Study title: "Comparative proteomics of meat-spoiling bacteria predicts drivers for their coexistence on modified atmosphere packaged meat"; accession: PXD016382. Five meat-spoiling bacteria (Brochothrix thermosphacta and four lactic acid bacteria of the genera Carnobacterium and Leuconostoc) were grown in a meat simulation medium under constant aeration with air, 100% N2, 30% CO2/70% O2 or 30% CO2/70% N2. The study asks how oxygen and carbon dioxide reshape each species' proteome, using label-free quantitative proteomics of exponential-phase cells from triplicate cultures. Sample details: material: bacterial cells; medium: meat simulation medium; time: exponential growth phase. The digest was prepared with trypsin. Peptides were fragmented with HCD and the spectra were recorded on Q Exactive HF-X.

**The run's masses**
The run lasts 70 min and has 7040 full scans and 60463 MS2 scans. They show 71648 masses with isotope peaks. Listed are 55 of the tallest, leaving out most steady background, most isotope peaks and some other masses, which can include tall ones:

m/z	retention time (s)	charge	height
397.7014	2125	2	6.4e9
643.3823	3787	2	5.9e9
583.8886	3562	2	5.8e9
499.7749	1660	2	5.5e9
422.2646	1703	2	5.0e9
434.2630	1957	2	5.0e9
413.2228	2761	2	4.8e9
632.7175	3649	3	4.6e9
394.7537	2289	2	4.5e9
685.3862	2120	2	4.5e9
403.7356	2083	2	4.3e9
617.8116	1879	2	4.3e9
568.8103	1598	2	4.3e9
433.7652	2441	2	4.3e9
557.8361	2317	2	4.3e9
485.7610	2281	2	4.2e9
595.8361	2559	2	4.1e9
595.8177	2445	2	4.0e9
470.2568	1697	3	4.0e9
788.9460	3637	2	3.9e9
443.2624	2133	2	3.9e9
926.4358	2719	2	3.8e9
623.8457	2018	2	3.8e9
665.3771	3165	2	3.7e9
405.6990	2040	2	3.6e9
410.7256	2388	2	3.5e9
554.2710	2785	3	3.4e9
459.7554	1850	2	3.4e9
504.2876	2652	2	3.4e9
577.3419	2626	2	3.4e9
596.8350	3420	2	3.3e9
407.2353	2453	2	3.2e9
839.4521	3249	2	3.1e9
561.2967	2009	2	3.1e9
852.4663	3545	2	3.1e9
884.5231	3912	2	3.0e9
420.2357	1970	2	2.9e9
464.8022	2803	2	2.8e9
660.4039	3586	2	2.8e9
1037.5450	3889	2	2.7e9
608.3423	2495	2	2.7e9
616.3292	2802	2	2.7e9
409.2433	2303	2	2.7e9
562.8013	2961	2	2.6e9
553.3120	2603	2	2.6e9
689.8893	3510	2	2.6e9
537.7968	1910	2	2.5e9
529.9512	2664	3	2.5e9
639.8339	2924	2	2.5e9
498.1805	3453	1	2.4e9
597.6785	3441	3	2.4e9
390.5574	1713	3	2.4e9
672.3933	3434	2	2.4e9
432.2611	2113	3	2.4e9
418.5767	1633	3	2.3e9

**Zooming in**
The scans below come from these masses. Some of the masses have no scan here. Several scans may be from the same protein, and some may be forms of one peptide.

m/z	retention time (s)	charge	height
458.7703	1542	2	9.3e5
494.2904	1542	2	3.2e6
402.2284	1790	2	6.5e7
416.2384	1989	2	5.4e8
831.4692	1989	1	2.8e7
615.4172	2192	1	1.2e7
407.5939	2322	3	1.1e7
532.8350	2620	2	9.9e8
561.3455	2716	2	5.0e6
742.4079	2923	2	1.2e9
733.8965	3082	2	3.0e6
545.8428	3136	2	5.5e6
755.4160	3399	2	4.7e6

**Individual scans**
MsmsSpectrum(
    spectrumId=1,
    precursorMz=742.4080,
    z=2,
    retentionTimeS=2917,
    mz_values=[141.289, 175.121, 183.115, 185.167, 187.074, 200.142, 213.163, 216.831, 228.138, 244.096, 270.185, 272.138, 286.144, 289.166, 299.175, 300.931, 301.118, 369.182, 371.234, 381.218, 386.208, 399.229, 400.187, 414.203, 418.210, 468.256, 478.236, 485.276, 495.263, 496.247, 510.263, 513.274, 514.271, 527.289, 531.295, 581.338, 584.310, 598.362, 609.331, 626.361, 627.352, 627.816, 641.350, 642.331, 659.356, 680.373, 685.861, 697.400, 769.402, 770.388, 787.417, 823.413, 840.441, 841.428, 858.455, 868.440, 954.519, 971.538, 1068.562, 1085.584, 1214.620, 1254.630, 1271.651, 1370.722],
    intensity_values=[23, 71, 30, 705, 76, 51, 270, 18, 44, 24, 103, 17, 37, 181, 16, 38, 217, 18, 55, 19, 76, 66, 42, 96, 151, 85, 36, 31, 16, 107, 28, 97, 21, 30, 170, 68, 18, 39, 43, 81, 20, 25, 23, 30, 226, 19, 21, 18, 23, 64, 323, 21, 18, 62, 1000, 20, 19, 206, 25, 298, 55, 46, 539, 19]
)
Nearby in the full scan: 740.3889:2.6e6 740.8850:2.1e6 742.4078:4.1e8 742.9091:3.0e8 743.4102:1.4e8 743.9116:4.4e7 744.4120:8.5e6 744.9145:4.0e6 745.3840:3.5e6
Shortlist:
#1 LVGENIAQQLENR: almost certain, 99%
Protein: Small ribosomal subunit protein uS3 (rpsC, A0A1D2KUI7)
Annotated peaks: 858.46 y7 | 185.17 a2 | 1271.65 y11 | 787.42 y6 | 1085.58 y9 | 213.16 b2 | 659.36 y5 | 301.12 internal GEN | 971.54 y8 | 289.17 y2 | 531.30 y4 | 418.21 y3 | 496.25 b5-17 | 270.19 b3 | 513.27 b5 | 414.20 internal GENI | 626.36 b6 | 187.07 internal GE | 175.12 y1 | 399.23 b4 | 770.39 y6-17 | 841.43 y7-17 | 371.23 a4 | 1214.62 y10 | 200.14 internal NI-28 | 1254.63 y11-17 | 228.14 internal NI | 609.33 b6-17 | 400.19 internal VGEN | 598.36 a6 | 286.14 internal VGE | 485.28 a5 | 642.33 y5-17 | 627.82 y11-17^2 | 1068.56 y9-17 | 244.10 internal EN | 769.40 y6-18 | 641.35 y5-18 | 685.86 y12^2 | 514.27 y4-17 | 1370.72 y12 | 381.22 b4-18 | 680.37 b7-17 | 954.52 y8-17 | 697.40 b7 | 840.44 y7-18 | 272.14 y2-17 | 495.26 b5-18 | 299.18 internal NIA

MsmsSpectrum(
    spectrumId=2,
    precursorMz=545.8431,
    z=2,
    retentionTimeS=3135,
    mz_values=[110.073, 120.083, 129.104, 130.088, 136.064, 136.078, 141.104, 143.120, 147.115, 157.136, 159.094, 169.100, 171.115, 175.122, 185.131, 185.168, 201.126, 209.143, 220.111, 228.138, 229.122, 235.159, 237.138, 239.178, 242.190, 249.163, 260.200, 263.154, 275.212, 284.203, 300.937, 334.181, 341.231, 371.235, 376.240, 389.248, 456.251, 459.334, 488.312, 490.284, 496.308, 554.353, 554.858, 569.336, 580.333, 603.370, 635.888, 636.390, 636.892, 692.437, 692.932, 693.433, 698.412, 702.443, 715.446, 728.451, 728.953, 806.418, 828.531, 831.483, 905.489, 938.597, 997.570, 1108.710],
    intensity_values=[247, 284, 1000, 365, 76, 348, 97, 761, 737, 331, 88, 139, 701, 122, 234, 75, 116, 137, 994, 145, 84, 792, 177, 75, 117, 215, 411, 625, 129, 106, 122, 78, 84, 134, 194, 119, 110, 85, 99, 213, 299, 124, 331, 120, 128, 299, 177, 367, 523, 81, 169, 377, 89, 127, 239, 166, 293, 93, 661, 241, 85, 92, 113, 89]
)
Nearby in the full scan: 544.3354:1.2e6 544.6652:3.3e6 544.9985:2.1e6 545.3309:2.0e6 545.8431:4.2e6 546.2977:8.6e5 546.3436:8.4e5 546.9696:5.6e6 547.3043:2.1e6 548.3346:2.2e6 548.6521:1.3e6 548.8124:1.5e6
Shortlist:
#1 (+26.02)-VHINIVEIK: more likely than not, 75%
Protein: Small ribosomal subunit protein uS3 (rpsC, A0A1D2KUI7), if the peptide is right
Annotated peaks: 129.10 y1-18 | 235.16 a2 | 147.12 y1 | 828.53 y7 | 263.15 b2 | 260.20 y2 | 130.09 y1-17 | 603.37 b5 | 110.07 imm. H | 831.48 b7 | 715.45 y6 | 490.28 b4 | 376.24 b3 | 371.24 y3-18 | 702.44 b6 | 389.25 y3 | 242.19 y2-18 | 456.25 internal NIVE | 488.31 y4 | 698.41 y6-17

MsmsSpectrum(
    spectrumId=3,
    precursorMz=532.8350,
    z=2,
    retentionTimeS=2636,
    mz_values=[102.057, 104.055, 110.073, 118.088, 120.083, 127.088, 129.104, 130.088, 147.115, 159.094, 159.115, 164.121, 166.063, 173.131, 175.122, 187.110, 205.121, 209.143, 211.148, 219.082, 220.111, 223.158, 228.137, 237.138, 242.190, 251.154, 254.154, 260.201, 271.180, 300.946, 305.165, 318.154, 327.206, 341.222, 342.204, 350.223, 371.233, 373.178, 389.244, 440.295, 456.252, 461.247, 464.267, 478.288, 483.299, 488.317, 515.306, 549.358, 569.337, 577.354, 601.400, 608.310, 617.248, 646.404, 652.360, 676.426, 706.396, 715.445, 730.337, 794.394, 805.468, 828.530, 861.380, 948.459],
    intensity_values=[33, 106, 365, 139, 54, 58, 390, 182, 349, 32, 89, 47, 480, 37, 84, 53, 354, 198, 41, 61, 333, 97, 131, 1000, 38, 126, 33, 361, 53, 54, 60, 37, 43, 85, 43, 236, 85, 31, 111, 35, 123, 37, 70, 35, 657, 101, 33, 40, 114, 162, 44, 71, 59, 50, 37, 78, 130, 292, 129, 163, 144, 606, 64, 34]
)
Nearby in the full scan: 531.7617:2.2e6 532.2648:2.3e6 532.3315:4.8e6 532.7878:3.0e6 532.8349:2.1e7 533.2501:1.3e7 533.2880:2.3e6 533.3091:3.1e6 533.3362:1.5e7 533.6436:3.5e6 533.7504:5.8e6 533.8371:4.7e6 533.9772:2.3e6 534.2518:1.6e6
Shortlist:
#1 VHINIVEIK: almost certain, 99%
Protein: Small ribosomal subunit protein uS3 (rpsC, A0A1D2KUI7)
Annotated peaks: 237.14 b2 | 483.30 y8^2 | 828.53 y7 | 129.10 y1-18 | 110.07 imm. H | 260.20 y2 | 147.12 y1 | 715.45 y6 | 350.22 b3 | 209.14 a2 | 130.09 y1-17 | 577.35 b5 | 805.47 b7 | 228.14 internal IN | 251.15 internal HI | 456.25 internal NIVE | 389.24 y3 | 488.32 y4 | 223.16 internal HI-28 | 341.22 internal INI | 371.23 y3-18 | 676.43 b6 | 464.27 b4 | 601.40 y5 | 327.21 internal NIV | 549.36 a5 | 242.19 y2-18 | 440.30 internal INIV | 102.06 imm. E

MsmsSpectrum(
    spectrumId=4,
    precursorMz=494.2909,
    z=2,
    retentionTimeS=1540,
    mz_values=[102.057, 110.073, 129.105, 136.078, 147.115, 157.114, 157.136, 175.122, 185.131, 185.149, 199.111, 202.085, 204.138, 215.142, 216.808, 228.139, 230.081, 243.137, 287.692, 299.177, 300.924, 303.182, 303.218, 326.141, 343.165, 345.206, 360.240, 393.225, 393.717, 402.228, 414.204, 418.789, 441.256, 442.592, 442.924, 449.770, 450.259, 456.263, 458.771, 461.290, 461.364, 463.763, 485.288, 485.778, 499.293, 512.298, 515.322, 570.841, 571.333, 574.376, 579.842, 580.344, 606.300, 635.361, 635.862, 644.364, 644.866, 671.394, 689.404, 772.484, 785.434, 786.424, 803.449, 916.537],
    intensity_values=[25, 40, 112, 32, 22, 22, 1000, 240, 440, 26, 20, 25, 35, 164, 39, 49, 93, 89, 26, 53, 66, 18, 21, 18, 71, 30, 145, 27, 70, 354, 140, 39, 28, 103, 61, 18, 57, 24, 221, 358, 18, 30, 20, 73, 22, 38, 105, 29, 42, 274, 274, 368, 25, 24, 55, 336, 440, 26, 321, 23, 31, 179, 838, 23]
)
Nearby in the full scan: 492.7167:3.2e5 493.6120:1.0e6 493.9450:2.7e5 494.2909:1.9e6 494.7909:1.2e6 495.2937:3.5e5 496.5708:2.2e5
Shortlist:
#1 ALNDLTGKR: almost certain, 99%
Protein: Small ribosomal subunit protein uS3 (rpsC, A0A1D2KUI7)
Annotated peaks: 157.14 a2 | 803.45 y7 | 185.13 b2 | 461.29 y4 | 402.23 y7^2 | 689.40 y6 | 574.38 y5 | 175.12 y1 | 458.77 y8^2 | 786.42 y7-17 | 215.14 internal LT | 360.24 y3 | 414.20 b4 | 230.08 internal ND | 485.78 parent-17^2 | 343.17 internal LND | 393.72 y7-17^2 | 450.26 y8-17^2 | 299.18 b3 | 228.14 internal LN | 785.43 y7-18 | 345.21 y6^2 | 393.23 y7-18^2 | 671.39 y6-18 | 287.69 y5^2 | 202.09 internal ND-28 | 916.54 y8 | 303.22 y2 | 485.29 parent-18^2 | 449.77 y8-18^2

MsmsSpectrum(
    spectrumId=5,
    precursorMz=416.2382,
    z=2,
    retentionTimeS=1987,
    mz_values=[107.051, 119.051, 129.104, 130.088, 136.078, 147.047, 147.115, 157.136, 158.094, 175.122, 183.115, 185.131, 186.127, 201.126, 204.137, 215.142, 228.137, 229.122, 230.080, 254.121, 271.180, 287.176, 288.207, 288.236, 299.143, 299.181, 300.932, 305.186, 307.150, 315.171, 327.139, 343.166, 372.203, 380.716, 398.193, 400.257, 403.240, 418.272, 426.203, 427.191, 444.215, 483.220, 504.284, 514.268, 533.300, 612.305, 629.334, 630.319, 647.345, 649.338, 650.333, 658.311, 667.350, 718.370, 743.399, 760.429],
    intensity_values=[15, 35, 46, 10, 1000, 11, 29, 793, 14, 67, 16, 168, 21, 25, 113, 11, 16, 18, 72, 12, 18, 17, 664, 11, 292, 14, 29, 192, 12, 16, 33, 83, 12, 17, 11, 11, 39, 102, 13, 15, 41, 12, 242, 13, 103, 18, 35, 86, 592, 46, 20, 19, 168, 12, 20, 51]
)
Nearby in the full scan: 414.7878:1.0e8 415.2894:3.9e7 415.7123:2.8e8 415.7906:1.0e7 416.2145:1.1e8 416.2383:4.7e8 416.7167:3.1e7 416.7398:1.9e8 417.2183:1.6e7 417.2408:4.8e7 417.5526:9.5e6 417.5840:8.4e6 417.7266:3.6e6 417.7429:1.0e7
Against scan 4, the neutral mass is about 156.11 Da lighter. Shared peaks include that scan's b2. Shifted by that mass: scan 4's y2 to 147.12 (y1 here), y3 to 204.14 (y2 here), y4 to 305.19 (y3 here), y5 to 418.27 (y4 here), y6 to 533.30 (y5 here).
Shortlist:
#1 ALNDLTGK: almost certain, 99%
Protein: Small ribosomal subunit protein uS3 (rpsC, A0A1D2KUI7)
Annotated peaks: 157.14 a2 | 647.35 y6 | 305.19 y3 | 185.13 b2 | 667.35 b7-18 | 204.14 y2 | 533.30 y5 | 418.27 y4 | 630.32 y6-17 | 343.17 internal LND | 230.08 internal ND | 760.43 y7 | 129.10 y1-18 | 444.22 internal NDLT | 629.33 y6-18 | 147.12 y1 | 201.13 y4-17^2 | 186.13 y2-18 | 743.40 y7-17 | 229.12 internal DL | 271.18 a3 | 287.18 y3-18 | 380.72 y7^2 | 228.14 internal LN | 315.17 y6-18^2 | 372.20 y7-17^2 | 215.14 internal LT | 400.26 y4-18 | 130.09 y1-17

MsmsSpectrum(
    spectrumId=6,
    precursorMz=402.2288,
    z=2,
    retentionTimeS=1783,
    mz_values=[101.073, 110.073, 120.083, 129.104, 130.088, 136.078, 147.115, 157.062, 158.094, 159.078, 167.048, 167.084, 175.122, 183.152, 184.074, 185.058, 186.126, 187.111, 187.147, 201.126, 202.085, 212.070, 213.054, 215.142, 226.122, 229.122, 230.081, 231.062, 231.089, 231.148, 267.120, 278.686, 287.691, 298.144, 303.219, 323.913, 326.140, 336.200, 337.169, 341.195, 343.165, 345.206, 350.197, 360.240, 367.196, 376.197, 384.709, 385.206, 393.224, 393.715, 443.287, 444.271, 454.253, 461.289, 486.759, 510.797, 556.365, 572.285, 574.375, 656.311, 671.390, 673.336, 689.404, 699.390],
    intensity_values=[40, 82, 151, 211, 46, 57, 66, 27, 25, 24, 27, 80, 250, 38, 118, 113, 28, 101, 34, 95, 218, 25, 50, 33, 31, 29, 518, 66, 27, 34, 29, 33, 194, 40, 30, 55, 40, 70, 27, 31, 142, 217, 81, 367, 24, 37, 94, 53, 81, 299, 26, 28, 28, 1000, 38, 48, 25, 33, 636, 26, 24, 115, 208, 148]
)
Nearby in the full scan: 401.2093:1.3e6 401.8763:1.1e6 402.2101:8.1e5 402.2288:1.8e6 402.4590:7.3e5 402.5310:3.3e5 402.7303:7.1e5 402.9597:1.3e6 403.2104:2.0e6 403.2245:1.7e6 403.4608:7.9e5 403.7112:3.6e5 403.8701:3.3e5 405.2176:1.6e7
Relative to scan 4, this peptide measures about 184.12 Da lighter. Shared peaks include that scan's y1, y2, y3, y4, y5, y5^2, y6 and y6^2. Moved by the same mass: that scan's b4 to 230.08 (b2 here).
Shortlist:
#1 NDLTGKR: almost certain, 99%
Protein: Small ribosomal subunit protein uS3 (rpsC, A0A1D2KUI7)
Annotated peaks: 461.29 y4 | 574.38 y5 | 230.08 b2 | 360.24 y3 | 393.72 parent-17^2 | 175.12 y1 | 202.09 a2 | 345.21 y6^2 | 689.40 y6 | 287.69 y5^2 | 343.17 b3 | 201.13 internal DL-28 | 393.22 parent-18^2 | 336.20 y6-18^2 | 213.05 b2-17 | 326.14 b3-17 | 187.15 internal LT-28 | 231.15 y4^2 | 278.69 y5-18^2 | 215.14 internal LT | 303.22 y2 | 229.12 internal DL | 186.13 internal GK | 556.37 y5-18 | 212.07 b2-18 | 158.09 y1-17 | 671.39 y6-18 | 159.08 internal TG

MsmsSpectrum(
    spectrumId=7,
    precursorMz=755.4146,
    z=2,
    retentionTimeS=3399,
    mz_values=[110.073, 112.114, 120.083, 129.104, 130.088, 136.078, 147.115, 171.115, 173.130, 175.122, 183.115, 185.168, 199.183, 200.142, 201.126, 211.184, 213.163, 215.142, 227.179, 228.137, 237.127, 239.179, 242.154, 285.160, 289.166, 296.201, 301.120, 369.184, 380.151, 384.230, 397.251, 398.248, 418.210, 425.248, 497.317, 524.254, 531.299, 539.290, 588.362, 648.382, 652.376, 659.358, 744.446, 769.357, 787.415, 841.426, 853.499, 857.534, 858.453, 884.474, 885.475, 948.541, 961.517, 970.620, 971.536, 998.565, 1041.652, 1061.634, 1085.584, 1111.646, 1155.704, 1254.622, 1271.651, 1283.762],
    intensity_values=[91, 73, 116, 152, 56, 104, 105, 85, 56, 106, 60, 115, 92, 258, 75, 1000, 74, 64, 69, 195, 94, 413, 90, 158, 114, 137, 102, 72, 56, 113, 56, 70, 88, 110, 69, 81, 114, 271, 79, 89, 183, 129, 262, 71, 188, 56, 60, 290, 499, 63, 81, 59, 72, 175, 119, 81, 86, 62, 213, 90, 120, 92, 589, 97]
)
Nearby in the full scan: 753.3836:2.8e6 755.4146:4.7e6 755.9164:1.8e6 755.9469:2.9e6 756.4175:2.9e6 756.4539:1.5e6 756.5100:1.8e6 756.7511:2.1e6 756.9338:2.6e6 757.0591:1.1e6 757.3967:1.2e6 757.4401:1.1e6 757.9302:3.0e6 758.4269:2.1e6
Against scan 1, this peptide measures about 26.01 Da heavier. Shared peaks include that scan's y3, y4, y5, y6, y7, y8, y9 and y11. Moved by the same mass: that scan's b2 to 239.18, b3 to 296.20, b4 to 425.25, b5 to 539.29, b6 to 652.38.
Shortlist:
#1 (+26.02)-LVGENIAQQLENR: more likely than not, 80%
Protein: Small ribosomal subunit protein uS3 (rpsC, A0A1D2KUI7), if the peptide is right
Annotated peaks: 211.18 a2 | 1271.65 y11 | 858.45 y7 | 239.18 b2 | 539.29 b5 | 200.14 internal NI-28 | 1085.58 y9 | 228.14 internal NI | 787.42 y6 | 652.38 b6 | 296.20 b3 | 659.36 y5 | 971.54 y8 | 289.17 y2 | 531.30 y4 | 425.25 b4 | 175.12 y1 | 301.12 internal GEN | 1254.62 y11-17 | 242.15 internal QL | 418.21 y3 | 112.11 a1 | 961.52 b9-18 | 841.43 y7-17 | 397.25 a4

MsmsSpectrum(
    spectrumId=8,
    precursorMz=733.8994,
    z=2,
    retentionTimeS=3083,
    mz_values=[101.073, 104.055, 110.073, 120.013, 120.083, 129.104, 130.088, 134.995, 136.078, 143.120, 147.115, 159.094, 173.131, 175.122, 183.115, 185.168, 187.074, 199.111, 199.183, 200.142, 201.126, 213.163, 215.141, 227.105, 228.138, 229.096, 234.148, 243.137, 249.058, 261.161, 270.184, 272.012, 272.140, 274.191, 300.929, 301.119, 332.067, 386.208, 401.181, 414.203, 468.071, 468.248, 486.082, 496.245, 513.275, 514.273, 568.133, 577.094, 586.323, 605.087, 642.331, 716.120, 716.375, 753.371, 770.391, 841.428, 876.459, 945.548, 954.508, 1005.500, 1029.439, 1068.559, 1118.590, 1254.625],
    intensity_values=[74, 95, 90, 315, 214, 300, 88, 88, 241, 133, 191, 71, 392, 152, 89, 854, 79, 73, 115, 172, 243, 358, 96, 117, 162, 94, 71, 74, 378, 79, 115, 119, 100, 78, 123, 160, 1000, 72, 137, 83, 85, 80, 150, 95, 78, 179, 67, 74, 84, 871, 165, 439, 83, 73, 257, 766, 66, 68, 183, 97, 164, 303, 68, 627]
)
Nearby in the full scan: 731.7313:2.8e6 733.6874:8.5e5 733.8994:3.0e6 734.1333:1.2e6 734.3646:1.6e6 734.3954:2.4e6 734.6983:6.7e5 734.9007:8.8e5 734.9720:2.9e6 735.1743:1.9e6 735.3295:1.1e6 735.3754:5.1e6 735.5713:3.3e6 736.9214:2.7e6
Against scan 1, this peptide measures about 17.02 Da lighter. Shared peaks include that scan's b2, b3, b5 and y1. Moved by the same mass: scan 1's y4 to 514.27, y5 to 642.33, y6 to 770.39, y7 to 841.43, y8 to 954.51.
Shortlist:
#1 LVGENIAQQLEN(-17.03)R: more likely than not, 75%
Protein: Small ribosomal subunit protein uS3 (rpsC, A0A1D2KUI7), if the peptide is right
Annotated peaks: 185.17 a2 | 841.43 y7 | 1254.63 y11 | 213.16 b2 | 1068.56 y9 | 770.39 y6 | 954.51 y8 | 514.27 y4 | 642.33 y5 | 301.12 internal GEN | 175.12 y1 | 401.18 y3 | 270.18 b3 | 272.14 y2 | 496.25 b5-17 | 414.20 internal GENI | 513.28 b5 | 101.07 imm. Q | 753.37 y6-17

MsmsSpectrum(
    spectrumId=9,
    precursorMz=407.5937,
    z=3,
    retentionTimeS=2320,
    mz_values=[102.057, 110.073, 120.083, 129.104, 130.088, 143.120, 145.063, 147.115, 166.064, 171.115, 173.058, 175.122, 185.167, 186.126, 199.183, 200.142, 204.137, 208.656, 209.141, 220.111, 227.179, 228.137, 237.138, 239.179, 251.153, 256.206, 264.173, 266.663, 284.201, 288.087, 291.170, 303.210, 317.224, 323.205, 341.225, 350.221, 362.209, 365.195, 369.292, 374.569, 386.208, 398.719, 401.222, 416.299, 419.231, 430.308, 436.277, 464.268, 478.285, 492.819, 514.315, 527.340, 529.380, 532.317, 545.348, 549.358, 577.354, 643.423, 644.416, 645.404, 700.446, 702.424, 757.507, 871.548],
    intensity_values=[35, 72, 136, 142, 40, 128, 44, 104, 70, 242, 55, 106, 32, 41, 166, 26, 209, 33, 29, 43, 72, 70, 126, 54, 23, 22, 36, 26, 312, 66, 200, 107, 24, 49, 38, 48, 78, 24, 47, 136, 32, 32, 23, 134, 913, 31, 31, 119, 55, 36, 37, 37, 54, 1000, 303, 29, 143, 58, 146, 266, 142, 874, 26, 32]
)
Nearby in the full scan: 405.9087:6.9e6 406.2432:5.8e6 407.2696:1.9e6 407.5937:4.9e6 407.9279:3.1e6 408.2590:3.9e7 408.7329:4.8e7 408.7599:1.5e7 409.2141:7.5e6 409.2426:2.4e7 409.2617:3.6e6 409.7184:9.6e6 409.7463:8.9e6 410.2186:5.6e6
Against scan 3, the neutral mass is about 156.10 Da heavier. Shared peaks include that scan's b2, b3, b4 and b5. Shifted by that mass: scan 3's y2 to 416.30 (y3 here), y3 to 545.35 (y4 here), y4 to 644.42 (y5 here), y5 to 757.51 (y6 here), y6 to 871.55 (y7 here).
Shortlist:
#1 VHINIVEIKR: almost certain, 99%
Protein: Small ribosomal subunit protein uS3 (rpsC, A0A1D2KUI7)
Annotated peaks: 545.35 y4 | 644.42 y5 | 577.35 b5 | 374.57 y9^3 | 416.30 y3 | 237.14 b2 | 464.27 b4 | 175.12 y1 | 110.07 imm. H | 478.29 internal HINI | 350.22 b3 | 341.23 internal INI | 527.34 y4-18 | 492.82 y8^2 | 264.17 y4-18^2 | 102.06 imm. E | 208.66 y3^2 | 871.55 y7 | 436.28 y7^2 | 549.36 a5 | 209.14 a2 | 757.51 y6 | 200.14 y3-17^2
Apparently also in the isolation window: IGIIGASGK, 2+, precursor 408.26. Ions: 147.12 y1 | 171.12 b2 | 204.14 y2 | 284.20 b3 | 291.17 y3 | 362.21 y4 | 419.23 y5 | 532.32 y6 | 645.40 y7 | 702.42 y8

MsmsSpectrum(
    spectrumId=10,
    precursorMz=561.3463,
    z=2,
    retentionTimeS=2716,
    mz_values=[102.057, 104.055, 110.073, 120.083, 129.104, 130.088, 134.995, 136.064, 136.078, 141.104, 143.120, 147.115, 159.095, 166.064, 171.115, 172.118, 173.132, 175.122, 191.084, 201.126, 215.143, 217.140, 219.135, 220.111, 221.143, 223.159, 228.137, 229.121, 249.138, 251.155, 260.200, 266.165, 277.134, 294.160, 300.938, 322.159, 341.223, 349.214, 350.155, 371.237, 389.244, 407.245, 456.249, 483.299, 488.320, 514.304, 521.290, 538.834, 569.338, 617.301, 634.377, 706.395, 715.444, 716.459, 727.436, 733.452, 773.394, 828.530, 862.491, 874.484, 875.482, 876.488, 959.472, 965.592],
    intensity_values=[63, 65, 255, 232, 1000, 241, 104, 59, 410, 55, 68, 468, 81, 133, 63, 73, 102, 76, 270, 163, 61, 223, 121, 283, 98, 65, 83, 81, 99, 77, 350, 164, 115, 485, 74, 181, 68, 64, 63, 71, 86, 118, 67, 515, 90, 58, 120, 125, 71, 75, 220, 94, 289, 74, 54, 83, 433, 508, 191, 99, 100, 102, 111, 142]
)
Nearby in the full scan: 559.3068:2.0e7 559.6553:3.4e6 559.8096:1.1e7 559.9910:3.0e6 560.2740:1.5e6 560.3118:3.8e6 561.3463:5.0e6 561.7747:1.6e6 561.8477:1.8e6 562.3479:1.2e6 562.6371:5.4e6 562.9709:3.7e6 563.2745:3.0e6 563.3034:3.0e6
Relative to scan 3, this peptide measures about 57.02 Da heavier. The peaks in common include scan 3's y1, y2, y3, y6, y7 and y8^2. Moved by the same mass: scan 3's b2 to 294.16, b3 to 407.25, b4 to 521.29, b5 to 634.38, b6 to 733.45.
Shortlist:
#1 (+57.02)-VHINIVEIK: highly likely, 85%
Protein: Small ribosomal subunit protein uS3 (rpsC, A0A1D2KUI7)
Annotated peaks: 129.10 a1 | 483.30 y8^2 | 828.53 y7 | 294.16 b2 | 147.12 y1 | 260.20 y2 | 715.44 y6 | 110.07 imm. H | 130.09 y1-17 | 634.38 b5 | 862.49 b7 | 266.17 a2 | 201.13 internal VE-28 | 965.59 y8 | 521.29 b4 | 407.25 b3 | 389.24 y3 | 228.14 internal IN | 733.45 b6 | 229.12 internal VE | 251.16 internal HI | 371.24 y3-18 | 341.22 internal INI | 456.25 internal NIVE | 223.16 internal HI-28 | 102.06 imm. E

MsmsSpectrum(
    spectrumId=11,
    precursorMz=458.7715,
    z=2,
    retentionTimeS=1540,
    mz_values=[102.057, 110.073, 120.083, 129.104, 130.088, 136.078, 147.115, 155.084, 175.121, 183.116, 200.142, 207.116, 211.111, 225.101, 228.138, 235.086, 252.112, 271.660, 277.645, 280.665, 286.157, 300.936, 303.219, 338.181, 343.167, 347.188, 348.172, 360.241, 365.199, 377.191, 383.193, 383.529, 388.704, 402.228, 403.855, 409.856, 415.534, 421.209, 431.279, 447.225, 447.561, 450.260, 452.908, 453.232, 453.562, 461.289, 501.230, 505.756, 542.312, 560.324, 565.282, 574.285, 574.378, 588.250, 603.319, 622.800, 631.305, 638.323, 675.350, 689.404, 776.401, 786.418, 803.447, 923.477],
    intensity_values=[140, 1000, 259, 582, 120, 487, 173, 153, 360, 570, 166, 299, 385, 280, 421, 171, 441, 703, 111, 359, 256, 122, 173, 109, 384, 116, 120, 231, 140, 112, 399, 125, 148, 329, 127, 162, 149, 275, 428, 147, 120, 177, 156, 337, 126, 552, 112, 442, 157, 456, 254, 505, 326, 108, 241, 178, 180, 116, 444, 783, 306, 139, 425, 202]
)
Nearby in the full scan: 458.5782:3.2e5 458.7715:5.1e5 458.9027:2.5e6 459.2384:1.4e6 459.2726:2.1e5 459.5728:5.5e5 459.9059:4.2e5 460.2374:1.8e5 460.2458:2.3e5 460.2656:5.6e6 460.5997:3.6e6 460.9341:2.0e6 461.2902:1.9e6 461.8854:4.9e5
Against scan 4, the neutral mass is about 71.04 Da lighter. The two peak together, so the shorter may have broken off the longer in the ion source. The peaks in common include that scan's y1, y2, y3, y4, y5, y6, y7 and y7^2. Shifted by that mass: that scan's b3 to 228.14 (b2 here), b4 to 343.17 (b3 here).
Shortlist:
#1 LNDLTGKR: almost certain, 99%
Protein: Small ribosomal subunit protein uS3 (rpsC, A0A1D2KUI7)
Annotated peaks: 689.40 y6 | 461.29 y4 | 803.45 y7 | 228.14 b2 | 211.11 b2-17 | 343.17 b3 | 175.12 y1 | 402.23 y7^2 | 574.38 y5 | 360.24 y3 | 450.26 parent-17^2 | 303.22 y2 | 200.14 a2 | 786.42 y7-17

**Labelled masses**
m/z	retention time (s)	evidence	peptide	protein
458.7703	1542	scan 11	LNDLTGKR	rpsC
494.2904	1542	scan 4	ALNDLTGKR	rpsC
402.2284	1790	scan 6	NDLTGKR	rpsC
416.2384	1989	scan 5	ALNDLTGK	rpsC
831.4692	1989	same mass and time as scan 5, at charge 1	ALNDLTGK	rpsC
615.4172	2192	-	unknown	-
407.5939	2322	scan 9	VHINIVEIKR	rpsC
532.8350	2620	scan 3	VHINIVEIK	rpsC
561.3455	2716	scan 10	(+57.02)-VHINIVEIK	rpsC
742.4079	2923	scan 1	LVGENIAQQLENR	rpsC
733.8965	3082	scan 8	LVGENIAQQLEN(-17.03)R (uncertain)	rpsC, if the peptide is right
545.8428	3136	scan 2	(+26.02)-VHINIVEIK (uncertain)	rpsC, if the peptide is right
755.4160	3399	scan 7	(+26.02)-LVGENIAQQLENR (uncertain)	rpsC, if the peptide is right

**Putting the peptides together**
- Scans 1, 3, 4, 5, 6, 9, 10 and 11: 7 peptides of Small ribosomal subunit protein uS3 (rpsC, A0A1D2KUI7). These scans cover residues 89-107 and 114-126 of its 220 residues. Scans 2, 7 and 8 may belong here too.